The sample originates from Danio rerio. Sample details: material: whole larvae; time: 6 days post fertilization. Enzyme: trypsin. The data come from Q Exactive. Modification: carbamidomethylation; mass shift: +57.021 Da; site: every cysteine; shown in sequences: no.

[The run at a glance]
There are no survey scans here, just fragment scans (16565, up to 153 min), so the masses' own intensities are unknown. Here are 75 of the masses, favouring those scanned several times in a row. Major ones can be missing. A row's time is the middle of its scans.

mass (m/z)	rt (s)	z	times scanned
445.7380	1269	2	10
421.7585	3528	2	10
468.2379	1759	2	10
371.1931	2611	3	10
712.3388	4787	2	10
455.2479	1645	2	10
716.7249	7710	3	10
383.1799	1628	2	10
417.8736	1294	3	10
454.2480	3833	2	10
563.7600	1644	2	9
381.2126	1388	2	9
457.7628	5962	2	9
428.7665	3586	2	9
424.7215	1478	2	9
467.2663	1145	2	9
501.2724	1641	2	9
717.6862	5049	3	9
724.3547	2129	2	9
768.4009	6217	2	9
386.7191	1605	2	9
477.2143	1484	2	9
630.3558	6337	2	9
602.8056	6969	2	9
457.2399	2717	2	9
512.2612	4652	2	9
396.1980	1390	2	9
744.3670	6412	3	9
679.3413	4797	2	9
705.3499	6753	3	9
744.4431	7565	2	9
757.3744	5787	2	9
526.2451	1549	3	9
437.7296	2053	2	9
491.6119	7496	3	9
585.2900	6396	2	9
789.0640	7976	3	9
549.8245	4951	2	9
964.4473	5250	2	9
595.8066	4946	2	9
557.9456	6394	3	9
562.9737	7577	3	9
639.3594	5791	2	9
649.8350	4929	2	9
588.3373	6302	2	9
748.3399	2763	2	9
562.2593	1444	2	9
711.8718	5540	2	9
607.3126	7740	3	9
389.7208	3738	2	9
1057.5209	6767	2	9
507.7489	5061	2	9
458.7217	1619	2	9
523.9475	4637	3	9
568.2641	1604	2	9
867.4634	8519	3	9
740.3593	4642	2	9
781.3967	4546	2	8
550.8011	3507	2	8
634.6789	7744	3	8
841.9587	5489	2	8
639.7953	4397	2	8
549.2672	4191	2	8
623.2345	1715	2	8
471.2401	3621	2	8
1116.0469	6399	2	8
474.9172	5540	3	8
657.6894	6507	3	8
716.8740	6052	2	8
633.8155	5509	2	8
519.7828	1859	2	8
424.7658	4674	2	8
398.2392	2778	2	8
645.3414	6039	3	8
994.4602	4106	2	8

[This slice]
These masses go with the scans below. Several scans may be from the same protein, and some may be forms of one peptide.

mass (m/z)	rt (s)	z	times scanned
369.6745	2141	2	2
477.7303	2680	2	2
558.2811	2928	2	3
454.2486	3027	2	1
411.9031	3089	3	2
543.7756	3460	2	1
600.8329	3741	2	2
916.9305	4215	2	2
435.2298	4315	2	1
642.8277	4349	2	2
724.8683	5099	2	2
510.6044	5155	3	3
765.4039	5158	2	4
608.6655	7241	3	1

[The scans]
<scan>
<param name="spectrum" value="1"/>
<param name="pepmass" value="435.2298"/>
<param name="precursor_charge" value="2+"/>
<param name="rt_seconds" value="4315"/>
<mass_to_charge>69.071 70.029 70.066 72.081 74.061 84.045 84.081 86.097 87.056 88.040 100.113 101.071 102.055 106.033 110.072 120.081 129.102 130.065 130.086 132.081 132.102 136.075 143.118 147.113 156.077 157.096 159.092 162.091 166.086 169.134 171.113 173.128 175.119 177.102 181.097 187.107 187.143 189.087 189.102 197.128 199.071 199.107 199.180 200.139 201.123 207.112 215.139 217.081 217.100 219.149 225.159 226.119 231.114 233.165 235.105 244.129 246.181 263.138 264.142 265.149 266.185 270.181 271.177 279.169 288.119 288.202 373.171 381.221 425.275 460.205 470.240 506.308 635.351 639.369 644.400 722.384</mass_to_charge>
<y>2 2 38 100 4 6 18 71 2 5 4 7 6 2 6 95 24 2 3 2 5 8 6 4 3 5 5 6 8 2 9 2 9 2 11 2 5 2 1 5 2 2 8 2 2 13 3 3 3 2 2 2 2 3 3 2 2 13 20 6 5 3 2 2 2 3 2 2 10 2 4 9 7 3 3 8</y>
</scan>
Best candidate: FSEAFLR
Posterior probability: 0.65
Close rivals: anything else (prob. 0.35)
Protein: Myosin-binding protein C, fast-type (mybpc2b, A0A8M1N4T5), if the peptide is right
Matched peaks: E-H2O immonium (84.045); L/I immonium (86.097); E immonium (102.055); F immonium (120.081); y1 (175.119); a2 (207.112); b2-H2O (217.100); b2 (235.105); y2-NH3 (271.177); int. SEA (288.119); y2 (288.202); y4 (506.308); y5 (635.351); y6 (722.384)

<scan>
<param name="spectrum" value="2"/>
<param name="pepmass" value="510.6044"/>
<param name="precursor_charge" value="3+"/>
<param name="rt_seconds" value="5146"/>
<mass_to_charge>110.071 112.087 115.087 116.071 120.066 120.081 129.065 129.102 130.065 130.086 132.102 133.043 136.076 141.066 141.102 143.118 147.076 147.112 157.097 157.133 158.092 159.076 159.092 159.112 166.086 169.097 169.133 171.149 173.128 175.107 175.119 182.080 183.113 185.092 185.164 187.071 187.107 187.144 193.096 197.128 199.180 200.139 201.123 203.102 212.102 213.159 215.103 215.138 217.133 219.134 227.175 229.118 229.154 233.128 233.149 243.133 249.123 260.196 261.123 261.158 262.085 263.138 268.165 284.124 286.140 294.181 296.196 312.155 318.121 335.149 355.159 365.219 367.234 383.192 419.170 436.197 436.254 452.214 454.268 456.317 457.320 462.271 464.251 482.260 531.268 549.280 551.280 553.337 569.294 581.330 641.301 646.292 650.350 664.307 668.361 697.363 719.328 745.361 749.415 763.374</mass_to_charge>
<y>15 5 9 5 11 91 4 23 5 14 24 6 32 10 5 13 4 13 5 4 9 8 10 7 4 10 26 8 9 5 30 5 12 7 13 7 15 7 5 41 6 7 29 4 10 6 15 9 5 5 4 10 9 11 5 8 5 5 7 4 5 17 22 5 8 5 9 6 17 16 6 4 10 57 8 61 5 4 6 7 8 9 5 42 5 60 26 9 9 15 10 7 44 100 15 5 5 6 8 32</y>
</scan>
Best candidate: VPVADVSVVDLTCR
Posterior probability: 0.98
Protein: Glyceraldehyde-3-phosphate dehydrogenase 2 (gapdh-2, Q5MJ86)
Matched peaks: R-NH3 immonium (112.087); C(cam) immonium (133.043); y1-NH3 (158.092); int. AD-CO (159.076); int. VS-CO (159.112); int. VS-H2O (169.097); a2 (169.133); y1 (175.119); int. AD (187.071); int. VS (187.107); int. LT-CO (187.144); b2 (197.128); int. DL-CO (201.123); int. DV (215.103); int. LT (215.138); int. DL (229.118); int. TC (262.085); int. PVA (268.165); int. VAD (286.140); b3 (296.196); y2-NH3 (318.121); y2 (335.149); b4 (367.234); int. PVAD (383.192); y3-NH3 (419.170); y3 (436.197); a5 (454.268); b5-H2O (464.251); b5 (482.260); y4-H2O (531.268); y4 (549.280); a6 (553.337); int. PVADVS (569.294); b6 (581.330); y5-H2O (646.292); b7-H2O (650.350); y5 (664.307); b7 (668.361); y6-H2O (745.361); b8-H2O (749.415); y6 (763.374)

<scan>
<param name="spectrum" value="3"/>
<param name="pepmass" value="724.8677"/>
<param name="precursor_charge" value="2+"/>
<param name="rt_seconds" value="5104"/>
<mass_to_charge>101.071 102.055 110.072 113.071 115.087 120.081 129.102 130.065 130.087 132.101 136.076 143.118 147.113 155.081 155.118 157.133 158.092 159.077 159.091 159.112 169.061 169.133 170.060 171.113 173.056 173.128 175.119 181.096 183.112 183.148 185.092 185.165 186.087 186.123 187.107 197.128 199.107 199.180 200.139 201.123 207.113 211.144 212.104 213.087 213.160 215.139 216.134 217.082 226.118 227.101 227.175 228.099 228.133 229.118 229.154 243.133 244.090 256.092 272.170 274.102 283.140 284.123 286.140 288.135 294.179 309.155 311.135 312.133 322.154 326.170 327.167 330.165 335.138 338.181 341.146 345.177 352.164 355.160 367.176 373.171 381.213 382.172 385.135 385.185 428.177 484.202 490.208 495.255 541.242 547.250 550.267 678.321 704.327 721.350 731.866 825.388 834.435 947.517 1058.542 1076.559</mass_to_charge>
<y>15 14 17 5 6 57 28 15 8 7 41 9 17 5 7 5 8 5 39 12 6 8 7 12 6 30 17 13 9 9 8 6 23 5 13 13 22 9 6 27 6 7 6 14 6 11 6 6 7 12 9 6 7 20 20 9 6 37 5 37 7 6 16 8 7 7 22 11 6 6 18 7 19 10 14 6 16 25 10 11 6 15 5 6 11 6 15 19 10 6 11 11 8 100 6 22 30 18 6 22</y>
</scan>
Best candidate: GDTVELLPENSFK
Posterior probability: 0.99
Protein: Large neutral amino acids transporter small subunit 1 (slc7a5, A0A0R4IFJ3)
Matched peaks: E immonium (102.055); F immonium (120.081); y1-H2O (129.102); y1-NH3 (130.087); y1 (147.113); b2 (173.056); b3-H2O (256.092); b3 (274.102); y2 (294.179); int. TVE (330.165); int. PEN (341.146); a4 (345.177); b4-H2O (355.160); b4 (373.171); y3 (381.213); int. PENS (428.177); b5-H2O (484.202); y4 (495.255); y6-NH3 (704.327); y6 (721.350); y7 (834.435); y8 (947.517); y9-H2O (1058.542); y9 (1076.559)

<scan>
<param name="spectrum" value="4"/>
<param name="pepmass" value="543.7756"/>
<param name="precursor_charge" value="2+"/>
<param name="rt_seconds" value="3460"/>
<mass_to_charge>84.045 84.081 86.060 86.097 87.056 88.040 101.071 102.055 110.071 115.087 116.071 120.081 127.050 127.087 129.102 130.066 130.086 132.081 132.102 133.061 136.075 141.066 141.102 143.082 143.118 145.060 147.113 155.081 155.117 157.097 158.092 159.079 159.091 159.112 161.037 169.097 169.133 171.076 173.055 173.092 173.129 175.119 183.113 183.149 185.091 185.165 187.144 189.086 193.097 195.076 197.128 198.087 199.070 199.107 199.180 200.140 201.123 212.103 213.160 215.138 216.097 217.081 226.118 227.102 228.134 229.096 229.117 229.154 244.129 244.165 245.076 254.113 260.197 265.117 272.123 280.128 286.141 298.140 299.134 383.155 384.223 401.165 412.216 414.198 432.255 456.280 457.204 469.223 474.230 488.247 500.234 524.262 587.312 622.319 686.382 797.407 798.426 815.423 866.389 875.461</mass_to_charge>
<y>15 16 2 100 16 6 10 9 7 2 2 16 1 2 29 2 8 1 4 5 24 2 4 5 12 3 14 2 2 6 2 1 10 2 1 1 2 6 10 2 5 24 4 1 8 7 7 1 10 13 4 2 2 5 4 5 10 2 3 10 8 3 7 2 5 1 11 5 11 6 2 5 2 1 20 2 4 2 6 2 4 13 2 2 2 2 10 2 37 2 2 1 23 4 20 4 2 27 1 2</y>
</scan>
Best candidate: DGVEVLPSDR
Posterior probability: 0.99
Protein: Myosin-binding protein C, fast-type (mybpc2b, A0A8M1N4T5)
Matched peaks: E-H2O immonium (84.045); L/I immonium (86.097); a1 (88.040); E immonium (102.055); int. GV-CO (129.102); a2 (145.060); int. GV (157.097); y1-NH3 (158.092); b2 (173.055); y1 (175.119); int. PS (185.091); int. VL-CO (185.165); int. VE-CO (201.123); int. VL (213.160); int. VE (229.117); a3 (244.129); b3-H2O (254.113); b3 (272.123); int. GVE (286.141); b4-H2O (383.155); b4 (401.165); y4-NH3 (457.204); y4 (474.230); b5 (500.234); y5 (587.312); y6 (686.382); b8 (797.407); y7 (815.423)

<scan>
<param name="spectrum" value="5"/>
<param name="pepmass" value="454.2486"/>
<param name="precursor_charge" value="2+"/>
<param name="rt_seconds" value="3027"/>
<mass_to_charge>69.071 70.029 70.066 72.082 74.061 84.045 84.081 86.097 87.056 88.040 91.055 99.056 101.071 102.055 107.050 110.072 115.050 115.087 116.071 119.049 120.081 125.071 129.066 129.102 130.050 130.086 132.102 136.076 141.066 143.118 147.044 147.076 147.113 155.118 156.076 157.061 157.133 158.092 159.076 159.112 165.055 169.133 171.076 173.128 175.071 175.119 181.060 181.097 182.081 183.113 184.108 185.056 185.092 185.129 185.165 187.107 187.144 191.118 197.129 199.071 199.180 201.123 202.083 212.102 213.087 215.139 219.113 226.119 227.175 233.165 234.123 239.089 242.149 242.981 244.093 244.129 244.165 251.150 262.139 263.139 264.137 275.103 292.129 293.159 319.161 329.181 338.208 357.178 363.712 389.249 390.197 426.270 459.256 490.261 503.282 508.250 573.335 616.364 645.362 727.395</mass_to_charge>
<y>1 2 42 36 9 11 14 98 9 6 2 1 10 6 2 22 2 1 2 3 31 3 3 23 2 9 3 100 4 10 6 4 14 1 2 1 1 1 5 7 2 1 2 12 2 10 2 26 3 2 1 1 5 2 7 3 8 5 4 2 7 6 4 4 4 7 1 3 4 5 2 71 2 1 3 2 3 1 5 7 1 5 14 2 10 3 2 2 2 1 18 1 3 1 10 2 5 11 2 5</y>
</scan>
Best candidate: YQIIAGDK
Posterior probability: 0.99
Protein: Cadherin-1 (cdh1, Q90Z37)
Matched peaks: Q-NH3 immonium (84.045); K-NH3 immonium (84.081); L/I immonium (86.097); D immonium (88.040); Q immonium (101.071); y1-H2O (129.102); y1-NH3 (130.086); Y immonium (136.076); y1 (147.113); int. IAG (242.149); int. AGD (244.093); y2-H2O (244.129); y2 (262.139); a2 (264.137); b2-NH3 (275.103); b2 (292.129); y3 (319.161); int. IAGD (357.178); y7-H2O(2+) (363.712); y4 (390.197); int. QIIA (426.270); y5 (503.282); y6 (616.364); y7-NH3 (727.395)

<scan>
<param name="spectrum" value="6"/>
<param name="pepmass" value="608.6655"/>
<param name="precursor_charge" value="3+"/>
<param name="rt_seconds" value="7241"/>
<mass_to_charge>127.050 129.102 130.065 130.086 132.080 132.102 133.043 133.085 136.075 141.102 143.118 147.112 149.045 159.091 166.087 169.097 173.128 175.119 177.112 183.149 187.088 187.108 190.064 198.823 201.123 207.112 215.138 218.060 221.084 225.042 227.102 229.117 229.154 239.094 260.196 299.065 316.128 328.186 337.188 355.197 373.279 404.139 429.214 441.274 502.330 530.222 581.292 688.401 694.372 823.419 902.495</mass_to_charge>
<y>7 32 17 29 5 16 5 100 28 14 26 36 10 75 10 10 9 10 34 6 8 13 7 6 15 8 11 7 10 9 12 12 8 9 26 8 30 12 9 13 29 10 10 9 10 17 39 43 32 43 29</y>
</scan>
Best candidate: KPEPELEVDVWELLK
Posterior probability: 0.99
Protein: Myosin-binding protein C, fast-type (mybpc2b, A0A8M1N4T5)
Matched peaks: y1-H2O (129.102); y1-NH3 (130.086); y1 (147.112); W immonium (159.091); b3-H2O(2+) (169.097); int. EV-CO (201.123); int. PE (227.102); int. EV (229.117); y2 (260.196); int. WE (316.128); b3-H2O (337.188); b3 (355.197); y3 (373.279); int. WEL (429.214); int. DVWE (530.222); b5 (581.292); y5 (688.401); b6 (694.372); b7 (823.419); y7 (902.495)

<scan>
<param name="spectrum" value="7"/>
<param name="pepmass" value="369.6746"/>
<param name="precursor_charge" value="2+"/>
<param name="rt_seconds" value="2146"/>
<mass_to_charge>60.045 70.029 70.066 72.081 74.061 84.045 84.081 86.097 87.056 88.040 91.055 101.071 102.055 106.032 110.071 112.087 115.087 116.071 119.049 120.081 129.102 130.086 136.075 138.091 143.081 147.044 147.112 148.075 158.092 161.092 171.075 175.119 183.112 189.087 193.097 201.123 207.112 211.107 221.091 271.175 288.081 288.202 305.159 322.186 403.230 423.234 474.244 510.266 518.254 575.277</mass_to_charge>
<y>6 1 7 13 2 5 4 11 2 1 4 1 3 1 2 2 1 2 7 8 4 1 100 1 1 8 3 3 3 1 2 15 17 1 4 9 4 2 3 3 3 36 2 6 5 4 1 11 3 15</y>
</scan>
Best candidate: no confident match

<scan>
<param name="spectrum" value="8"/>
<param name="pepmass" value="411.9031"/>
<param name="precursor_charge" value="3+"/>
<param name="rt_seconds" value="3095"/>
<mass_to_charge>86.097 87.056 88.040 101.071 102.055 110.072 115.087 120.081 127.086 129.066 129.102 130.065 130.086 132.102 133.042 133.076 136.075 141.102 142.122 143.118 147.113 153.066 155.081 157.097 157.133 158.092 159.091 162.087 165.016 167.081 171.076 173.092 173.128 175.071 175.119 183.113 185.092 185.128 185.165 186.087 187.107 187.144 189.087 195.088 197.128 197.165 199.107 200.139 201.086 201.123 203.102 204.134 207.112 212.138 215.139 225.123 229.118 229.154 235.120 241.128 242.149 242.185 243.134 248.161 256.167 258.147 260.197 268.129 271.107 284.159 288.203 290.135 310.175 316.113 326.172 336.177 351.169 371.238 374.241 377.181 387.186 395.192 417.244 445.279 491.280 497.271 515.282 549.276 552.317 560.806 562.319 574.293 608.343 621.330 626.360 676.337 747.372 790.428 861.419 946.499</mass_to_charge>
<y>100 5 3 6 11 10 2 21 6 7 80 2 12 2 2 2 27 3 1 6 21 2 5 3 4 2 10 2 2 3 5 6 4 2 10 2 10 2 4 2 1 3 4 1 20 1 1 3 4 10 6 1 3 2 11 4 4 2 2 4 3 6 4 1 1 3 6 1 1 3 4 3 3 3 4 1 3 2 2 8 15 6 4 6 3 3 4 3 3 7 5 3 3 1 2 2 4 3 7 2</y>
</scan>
Best candidate: LTRPASYANIK
Posterior probability: 0.99
Protein: Glyceraldehyde-3-phosphate dehydrogenase 2 (gapdh-2, Q5MJ86)
Matched peaks: L/I immonium (86.097); N immonium (87.056); y1-H2O (129.102); y1-NH3 (130.086); Y immonium (136.075); y1 (147.113); a2 (187.144); b2-H2O (197.128); b2 (215.139); y2-H2O (242.185); y2 (260.197); b3 (371.238); y3 (374.241); y4 (445.279); y10(2+) (560.806); y5 (608.343); b6 (626.360)

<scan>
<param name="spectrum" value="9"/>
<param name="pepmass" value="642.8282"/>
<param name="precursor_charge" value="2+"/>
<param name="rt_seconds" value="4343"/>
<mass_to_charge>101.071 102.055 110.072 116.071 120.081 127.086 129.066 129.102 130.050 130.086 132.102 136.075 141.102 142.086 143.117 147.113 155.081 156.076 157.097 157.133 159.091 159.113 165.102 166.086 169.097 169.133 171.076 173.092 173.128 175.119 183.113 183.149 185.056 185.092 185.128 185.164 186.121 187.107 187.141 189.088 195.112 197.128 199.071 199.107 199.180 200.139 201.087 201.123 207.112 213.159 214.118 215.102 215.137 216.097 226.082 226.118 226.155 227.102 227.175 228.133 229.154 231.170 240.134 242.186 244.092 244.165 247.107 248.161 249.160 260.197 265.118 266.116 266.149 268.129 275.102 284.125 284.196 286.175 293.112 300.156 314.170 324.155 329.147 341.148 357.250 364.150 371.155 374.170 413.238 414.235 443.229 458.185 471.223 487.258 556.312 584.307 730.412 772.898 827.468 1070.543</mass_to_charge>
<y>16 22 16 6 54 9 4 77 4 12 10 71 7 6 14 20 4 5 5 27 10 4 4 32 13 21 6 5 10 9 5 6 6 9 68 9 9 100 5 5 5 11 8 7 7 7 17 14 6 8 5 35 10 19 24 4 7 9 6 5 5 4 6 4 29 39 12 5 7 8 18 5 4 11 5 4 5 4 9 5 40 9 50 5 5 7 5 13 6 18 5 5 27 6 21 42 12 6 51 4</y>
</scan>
Best candidate: DVNEPPEFIPK
Posterior probability: 0.99
Protein: Cadherin-1 (cdh1, Q90Z37)
Matched peaks: E immonium (102.055); F immonium (120.081); y1-H2O (129.102); y1-NH3 (130.086); y1 (147.113); a2 (187.107); b2 (215.102); y2-H2O (226.155); y2 (244.165); int. EPP (324.155); b3 (329.147); int. NEP (341.148); y3 (357.250); int. PEF (374.170); y7(2+) (414.235); b4 (458.185); int. PPEF (471.223); int. PEFI (487.258); int. PPEFI (584.307); y6 (730.412); y7 (827.468); y9 (1070.543)

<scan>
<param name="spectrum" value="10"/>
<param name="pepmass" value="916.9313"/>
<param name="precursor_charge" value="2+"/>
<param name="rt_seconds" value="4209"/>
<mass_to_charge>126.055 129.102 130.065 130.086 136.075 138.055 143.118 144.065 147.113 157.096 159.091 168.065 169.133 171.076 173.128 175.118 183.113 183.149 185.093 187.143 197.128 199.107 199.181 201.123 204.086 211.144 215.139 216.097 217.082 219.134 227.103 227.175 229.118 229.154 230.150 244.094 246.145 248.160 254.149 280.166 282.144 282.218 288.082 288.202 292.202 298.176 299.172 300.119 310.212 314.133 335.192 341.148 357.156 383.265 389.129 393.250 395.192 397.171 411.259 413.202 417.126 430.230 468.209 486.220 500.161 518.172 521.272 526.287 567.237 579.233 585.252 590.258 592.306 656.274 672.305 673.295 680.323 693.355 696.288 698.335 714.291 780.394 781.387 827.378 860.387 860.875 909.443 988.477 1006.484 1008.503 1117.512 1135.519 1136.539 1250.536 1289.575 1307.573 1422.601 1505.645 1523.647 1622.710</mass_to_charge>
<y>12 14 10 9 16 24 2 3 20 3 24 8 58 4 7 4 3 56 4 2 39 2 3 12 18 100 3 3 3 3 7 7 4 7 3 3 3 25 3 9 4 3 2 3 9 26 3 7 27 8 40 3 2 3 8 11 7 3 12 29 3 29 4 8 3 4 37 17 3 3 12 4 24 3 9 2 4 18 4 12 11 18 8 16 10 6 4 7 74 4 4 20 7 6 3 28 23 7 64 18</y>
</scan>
Best candidate: LPVTDGDEPESTAWSTK
Posterior probability: 0.99
Protein: Cadherin-1 (cdh1, Q90Z37)
Matched peaks: y1-H2O (129.102); y1-NH3 (130.086); y1 (147.113); W immonium (159.091); int. PV-CO (169.133); int. VT-CO (173.128); int. VT-H2O (183.113); a2 (183.149); int. PV (197.128); int. EP-CO (199.107); int. VT (201.123); b2 (211.144); int. TD (217.082); int. EP (227.103); y2-H2O (230.150); y2 (248.160); int. PVT-H2O (280.166); a3 (282.218); int. DGD (288.082); b3-H2O (292.202); int. PVT (298.176); b3 (310.212); int. PES (314.133); y3 (335.192); a4 (383.265); int. TDGD (389.129); b4-H2O (393.250); b4 (411.259); int. PVTD (413.202); int. DGDE (417.126); int. PESTA (486.220); y4 (521.272); b5 (526.287); int. PVTDGD (585.252); y5 (592.306); b7-H2O (680.323); y6 (693.355); b7 (698.335); y7 (780.394); b8 (827.378); y16(2+) (860.387); y9-H2O (988.477); y9 (1006.484); y10-H2O (1117.512); y10 (1135.519); y12 (1307.573); y13 (1422.601); y14-H2O (1505.645); y14 (1523.647); y15 (1622.710)

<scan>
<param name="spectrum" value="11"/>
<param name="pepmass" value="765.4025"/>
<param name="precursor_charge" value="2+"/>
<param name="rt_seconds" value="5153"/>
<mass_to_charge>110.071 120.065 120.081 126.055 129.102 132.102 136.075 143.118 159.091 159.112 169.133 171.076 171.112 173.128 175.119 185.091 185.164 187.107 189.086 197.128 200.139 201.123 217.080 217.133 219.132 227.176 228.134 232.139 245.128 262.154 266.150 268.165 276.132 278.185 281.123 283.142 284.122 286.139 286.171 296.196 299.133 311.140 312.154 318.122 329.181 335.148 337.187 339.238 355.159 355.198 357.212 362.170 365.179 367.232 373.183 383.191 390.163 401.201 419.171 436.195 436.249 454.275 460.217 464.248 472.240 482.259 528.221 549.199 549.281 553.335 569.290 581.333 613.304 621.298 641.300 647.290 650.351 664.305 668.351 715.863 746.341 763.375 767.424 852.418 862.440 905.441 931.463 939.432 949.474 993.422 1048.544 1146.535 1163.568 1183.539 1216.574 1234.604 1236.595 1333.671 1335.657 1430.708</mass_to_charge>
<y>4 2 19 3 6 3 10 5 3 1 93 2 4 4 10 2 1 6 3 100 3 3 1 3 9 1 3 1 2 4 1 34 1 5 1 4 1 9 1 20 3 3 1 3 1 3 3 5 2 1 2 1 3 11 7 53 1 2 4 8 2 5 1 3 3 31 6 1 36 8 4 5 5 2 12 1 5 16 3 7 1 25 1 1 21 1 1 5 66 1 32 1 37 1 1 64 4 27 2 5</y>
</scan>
The same neutral mass as scan 2, at another charge and at about the same time. The peaks in common include that scan's b5, b6, y1, y2, y3, y4, y5 and y6.
Best candidate: VPVADVSVVDLTCR
Posterior probability: 0.99
Protein: Glyceraldehyde-3-phosphate dehydrogenase 2 (gapdh-2, Q5MJ86)
Matched peaks: int. VA-CO (143.118); int. VS-CO (159.112); a2 (169.133); int. VA (171.112); y1 (175.119); int. VS (187.107); b2 (197.128); int. PVA (268.165); b3-H2O (278.185); int. VAD (286.139); b3 (296.196); y2-NH3 (318.122); y2 (335.148); a4 (339.238); b4 (367.232); int. PVAD (383.191); int. DVSV (401.201); y3-NH3 (419.171); y3 (436.195); b5-H2O (464.248); b5 (482.259); y4 (549.281); a6 (553.335); int. PVADVS (569.290); b6 (581.333); b7-H2O (650.351); y5 (664.305); y13(2+) (715.863); y6-NH3 (746.341); y6 (763.375); b8 (767.424); y7 (862.440); y8-H2O (931.463); y8 (949.474); y9 (1048.544); y10-NH3 (1146.535); y10 (1163.568); y11 (1234.604); y12 (1333.671)

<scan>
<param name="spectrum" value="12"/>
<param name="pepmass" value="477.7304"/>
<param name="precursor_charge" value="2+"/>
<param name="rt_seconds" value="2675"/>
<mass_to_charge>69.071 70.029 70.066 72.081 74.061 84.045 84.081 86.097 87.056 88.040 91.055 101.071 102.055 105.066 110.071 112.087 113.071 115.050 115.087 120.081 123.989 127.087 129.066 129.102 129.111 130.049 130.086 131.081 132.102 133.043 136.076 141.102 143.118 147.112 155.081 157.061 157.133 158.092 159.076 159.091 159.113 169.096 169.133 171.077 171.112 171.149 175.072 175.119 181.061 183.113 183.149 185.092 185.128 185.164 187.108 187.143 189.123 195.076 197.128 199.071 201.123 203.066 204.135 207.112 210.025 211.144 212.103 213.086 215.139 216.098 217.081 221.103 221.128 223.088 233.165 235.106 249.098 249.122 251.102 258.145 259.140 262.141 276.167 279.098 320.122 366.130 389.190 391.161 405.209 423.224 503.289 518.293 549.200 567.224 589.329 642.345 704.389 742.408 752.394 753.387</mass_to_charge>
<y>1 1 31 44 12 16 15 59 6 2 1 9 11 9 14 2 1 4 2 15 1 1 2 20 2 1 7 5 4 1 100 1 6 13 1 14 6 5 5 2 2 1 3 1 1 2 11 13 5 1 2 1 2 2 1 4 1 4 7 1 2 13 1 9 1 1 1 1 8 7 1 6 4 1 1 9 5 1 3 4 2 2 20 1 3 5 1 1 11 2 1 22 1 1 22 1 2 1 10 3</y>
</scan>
Best candidate: SDYAIETR
Posterior probability: 0.99
Protein: Cadherin-1 (cdh1, Q90Z37)
Matched peaks: T immonium (74.061); E-H2O immonium (84.045); L/I immonium (86.097); D immonium (88.040); E immonium (102.055); R-NH3 immonium (112.087); Y immonium (136.076); int. AI-CO (157.133); y1-NH3 (158.092); a2 (175.072); y1 (175.119); int. AI (185.128); b2 (203.066); int. YA-CO (207.112); int. YA (235.106); int. DY-CO (251.102); y2-NH3 (259.140); y2 (276.167); int. DY (279.098); b3 (366.130); y3 (405.209); y4 (518.293); y5 (589.329); y6 (752.394)

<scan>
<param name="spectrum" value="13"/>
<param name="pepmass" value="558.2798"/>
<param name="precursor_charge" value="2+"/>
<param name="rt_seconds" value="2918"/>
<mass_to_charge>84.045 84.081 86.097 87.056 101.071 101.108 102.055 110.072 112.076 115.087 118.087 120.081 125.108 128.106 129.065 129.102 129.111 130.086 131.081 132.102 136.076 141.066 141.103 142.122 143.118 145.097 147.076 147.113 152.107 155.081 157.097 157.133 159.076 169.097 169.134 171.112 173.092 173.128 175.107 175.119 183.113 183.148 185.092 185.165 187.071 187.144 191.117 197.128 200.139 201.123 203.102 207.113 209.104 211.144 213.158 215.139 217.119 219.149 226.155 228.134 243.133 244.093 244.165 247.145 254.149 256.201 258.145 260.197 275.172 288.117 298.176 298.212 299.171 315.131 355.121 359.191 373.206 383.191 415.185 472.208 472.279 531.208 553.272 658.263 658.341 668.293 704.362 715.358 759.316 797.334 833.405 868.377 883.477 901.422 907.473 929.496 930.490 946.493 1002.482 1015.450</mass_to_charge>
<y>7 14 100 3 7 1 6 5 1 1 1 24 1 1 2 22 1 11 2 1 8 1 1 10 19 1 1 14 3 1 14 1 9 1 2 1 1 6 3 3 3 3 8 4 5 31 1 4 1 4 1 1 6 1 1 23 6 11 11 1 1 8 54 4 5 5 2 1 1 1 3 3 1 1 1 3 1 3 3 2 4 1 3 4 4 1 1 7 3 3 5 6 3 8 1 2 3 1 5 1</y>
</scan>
Best candidate: ITGEGADLDPK
Posterior probability: 0.99
Protein: Cadherin-1 (cdh1, Q90Z37)
Matched peaks: E-H2O immonium (84.045); K-NH3 immonium (84.081); L/I immonium (86.097); int. GA-CO (101.071); K immonium (101.108); E immonium (102.055); int. GA (129.065); y1-H2O (129.102); y1-NH3 (130.086); int. TG-CO (131.081); int. TG-H2O (141.066); y1 (147.113); int. TG (159.076); int. GE (187.071); a2 (187.144); b2-H2O (197.128); b2 (215.139); y2-H2O (226.155); int. GEG (244.093); y2 (244.165); b3-H2O (254.149); int. TGE (288.117); int. GEGA (315.131); y3 (359.191); b4-H2O (383.191); int. ADLD (415.185); y4 (472.279); y6 (658.341); y7 (715.358); y9 (901.422); y10 (1002.482)

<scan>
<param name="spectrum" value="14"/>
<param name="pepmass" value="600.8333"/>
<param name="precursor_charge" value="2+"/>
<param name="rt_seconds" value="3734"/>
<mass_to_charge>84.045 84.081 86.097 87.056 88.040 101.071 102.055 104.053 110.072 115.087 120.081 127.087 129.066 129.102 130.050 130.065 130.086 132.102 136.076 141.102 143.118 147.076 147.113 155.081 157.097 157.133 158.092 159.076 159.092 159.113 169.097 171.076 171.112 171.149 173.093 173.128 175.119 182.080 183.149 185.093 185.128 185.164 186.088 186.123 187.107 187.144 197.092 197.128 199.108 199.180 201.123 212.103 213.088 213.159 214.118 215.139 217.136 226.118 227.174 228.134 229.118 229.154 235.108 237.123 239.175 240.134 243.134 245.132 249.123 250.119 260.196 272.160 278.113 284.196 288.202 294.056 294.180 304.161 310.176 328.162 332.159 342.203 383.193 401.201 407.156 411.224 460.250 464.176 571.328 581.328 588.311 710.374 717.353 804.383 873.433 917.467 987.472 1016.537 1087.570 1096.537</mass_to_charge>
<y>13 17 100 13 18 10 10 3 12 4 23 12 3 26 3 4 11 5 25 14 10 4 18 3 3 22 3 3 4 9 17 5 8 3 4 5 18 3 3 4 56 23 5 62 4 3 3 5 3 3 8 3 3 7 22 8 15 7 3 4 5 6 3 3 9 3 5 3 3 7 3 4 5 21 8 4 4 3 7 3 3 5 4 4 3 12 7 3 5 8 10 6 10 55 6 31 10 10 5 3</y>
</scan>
Best candidate: LAVISEQGVER
Posterior probability: 0.99
Protein: Proteasome subunit beta (psmb6, O57332)
Matched peaks: E-H2O immonium (84.045); L/I immonium (86.097); Q immonium (101.071); E immonium (102.055); a2 (157.133); y1-NH3 (158.092); y1 (175.119); b2 (185.128); b3 (284.196); y2 (304.161); y4 (460.250); y5 (588.311); y6 (717.353); y7 (804.383); y8 (917.467); y9 (1016.537); y10 (1087.570)

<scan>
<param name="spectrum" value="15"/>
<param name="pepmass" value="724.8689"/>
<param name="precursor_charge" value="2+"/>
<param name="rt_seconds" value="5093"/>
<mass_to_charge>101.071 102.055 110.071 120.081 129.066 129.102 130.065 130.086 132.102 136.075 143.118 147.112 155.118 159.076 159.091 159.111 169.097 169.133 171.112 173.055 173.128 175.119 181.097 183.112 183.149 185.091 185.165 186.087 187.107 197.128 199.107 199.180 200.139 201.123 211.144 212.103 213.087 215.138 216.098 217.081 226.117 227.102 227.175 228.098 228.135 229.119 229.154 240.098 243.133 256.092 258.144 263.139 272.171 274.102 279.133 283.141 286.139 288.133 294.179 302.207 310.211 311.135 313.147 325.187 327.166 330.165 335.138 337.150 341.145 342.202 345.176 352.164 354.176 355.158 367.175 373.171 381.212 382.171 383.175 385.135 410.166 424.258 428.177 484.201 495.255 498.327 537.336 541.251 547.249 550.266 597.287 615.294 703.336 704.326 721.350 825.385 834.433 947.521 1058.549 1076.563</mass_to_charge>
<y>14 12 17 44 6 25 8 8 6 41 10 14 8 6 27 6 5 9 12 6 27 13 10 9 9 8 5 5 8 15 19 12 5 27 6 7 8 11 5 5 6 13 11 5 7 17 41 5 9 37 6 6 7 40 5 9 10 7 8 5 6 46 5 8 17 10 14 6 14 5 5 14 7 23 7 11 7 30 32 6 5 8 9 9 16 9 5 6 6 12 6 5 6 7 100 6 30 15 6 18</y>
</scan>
The same precursor as scan 3 and at about the same time. The peaks in common include that scan's y1, y2, y3, y4, y6, y7, y8 and y9.
Best candidate: GDTVELLPENSFK
Posterior probability: 0.99
Protein: Large neutral amino acids transporter small subunit 1 (slc7a5, A0A0R4IFJ3)
Matched peaks: E immonium (102.055); F immonium (120.081); y1-H2O (129.102); y1-NH3 (130.086); y1 (147.112); b2 (173.055); b3-H2O (256.092); b3 (274.102); y2 (294.179); int. TVE (330.165); int. PEN (341.145); int. VEL (342.202); a4 (345.176); b4-H2O (355.158); b4 (373.171); y3 (381.212); int. PENS (428.177); b5-H2O (484.201); y4 (495.255); b6-H2O (597.287); b6 (615.294); y6-H2O (703.336); y6-NH3 (704.326); y6 (721.350); y7 (834.433); y8 (947.521); y9-H2O (1058.549); y9 (1076.563)

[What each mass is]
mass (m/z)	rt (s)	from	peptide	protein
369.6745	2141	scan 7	unknown	-
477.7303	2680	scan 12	SDYAIETR	cdh1
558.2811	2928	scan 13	ITGEGADLDPK	cdh1
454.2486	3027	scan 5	YQIIAGDK	cdh1
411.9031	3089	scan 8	LTRPASYANIK	gapdh-2
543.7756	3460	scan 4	DGVEVLPSDR	mybpc2b
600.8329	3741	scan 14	LAVISEQGVER	psmb6
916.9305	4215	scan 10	LPVTDGDEPESTAWSTK	cdh1
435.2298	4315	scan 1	FSEAFLR (uncertain)	mybpc2b, if the peptide is right
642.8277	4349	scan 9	DVNEPPEFIPK	cdh1
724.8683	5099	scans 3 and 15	GDTVELLPENSFK	slc7a5
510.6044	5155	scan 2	VPVADVSVVDLTCR	gapdh-2
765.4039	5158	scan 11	VPVADVSVVDLTCR	gapdh-2
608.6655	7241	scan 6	KPEPELEVDVWELLK	mybpc2b

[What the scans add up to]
- Scans 2, 8 and 11: 2 peptides of Glyceraldehyde-3-phosphate dehydrogenase 2 (gapdh-2, Q5MJ86). These scans cover residues 235-259 of its 335 residues.
- Scans 4 and 6: 2 peptides of Myosin-binding protein C, fast-type (mybpc2b, A0A8M1N4T5). These scans cover residues 169-183 and 438-447 of its 1111 residues. Scan 1 may belong here too.
- Scans 5, 9, 10, 12 and 13: 5 peptides of Cadherin-1 (cdh1, Q90Z37). These scans cover residues 166-173, 178-188, 382-406 and 466-476 of its 864 residues.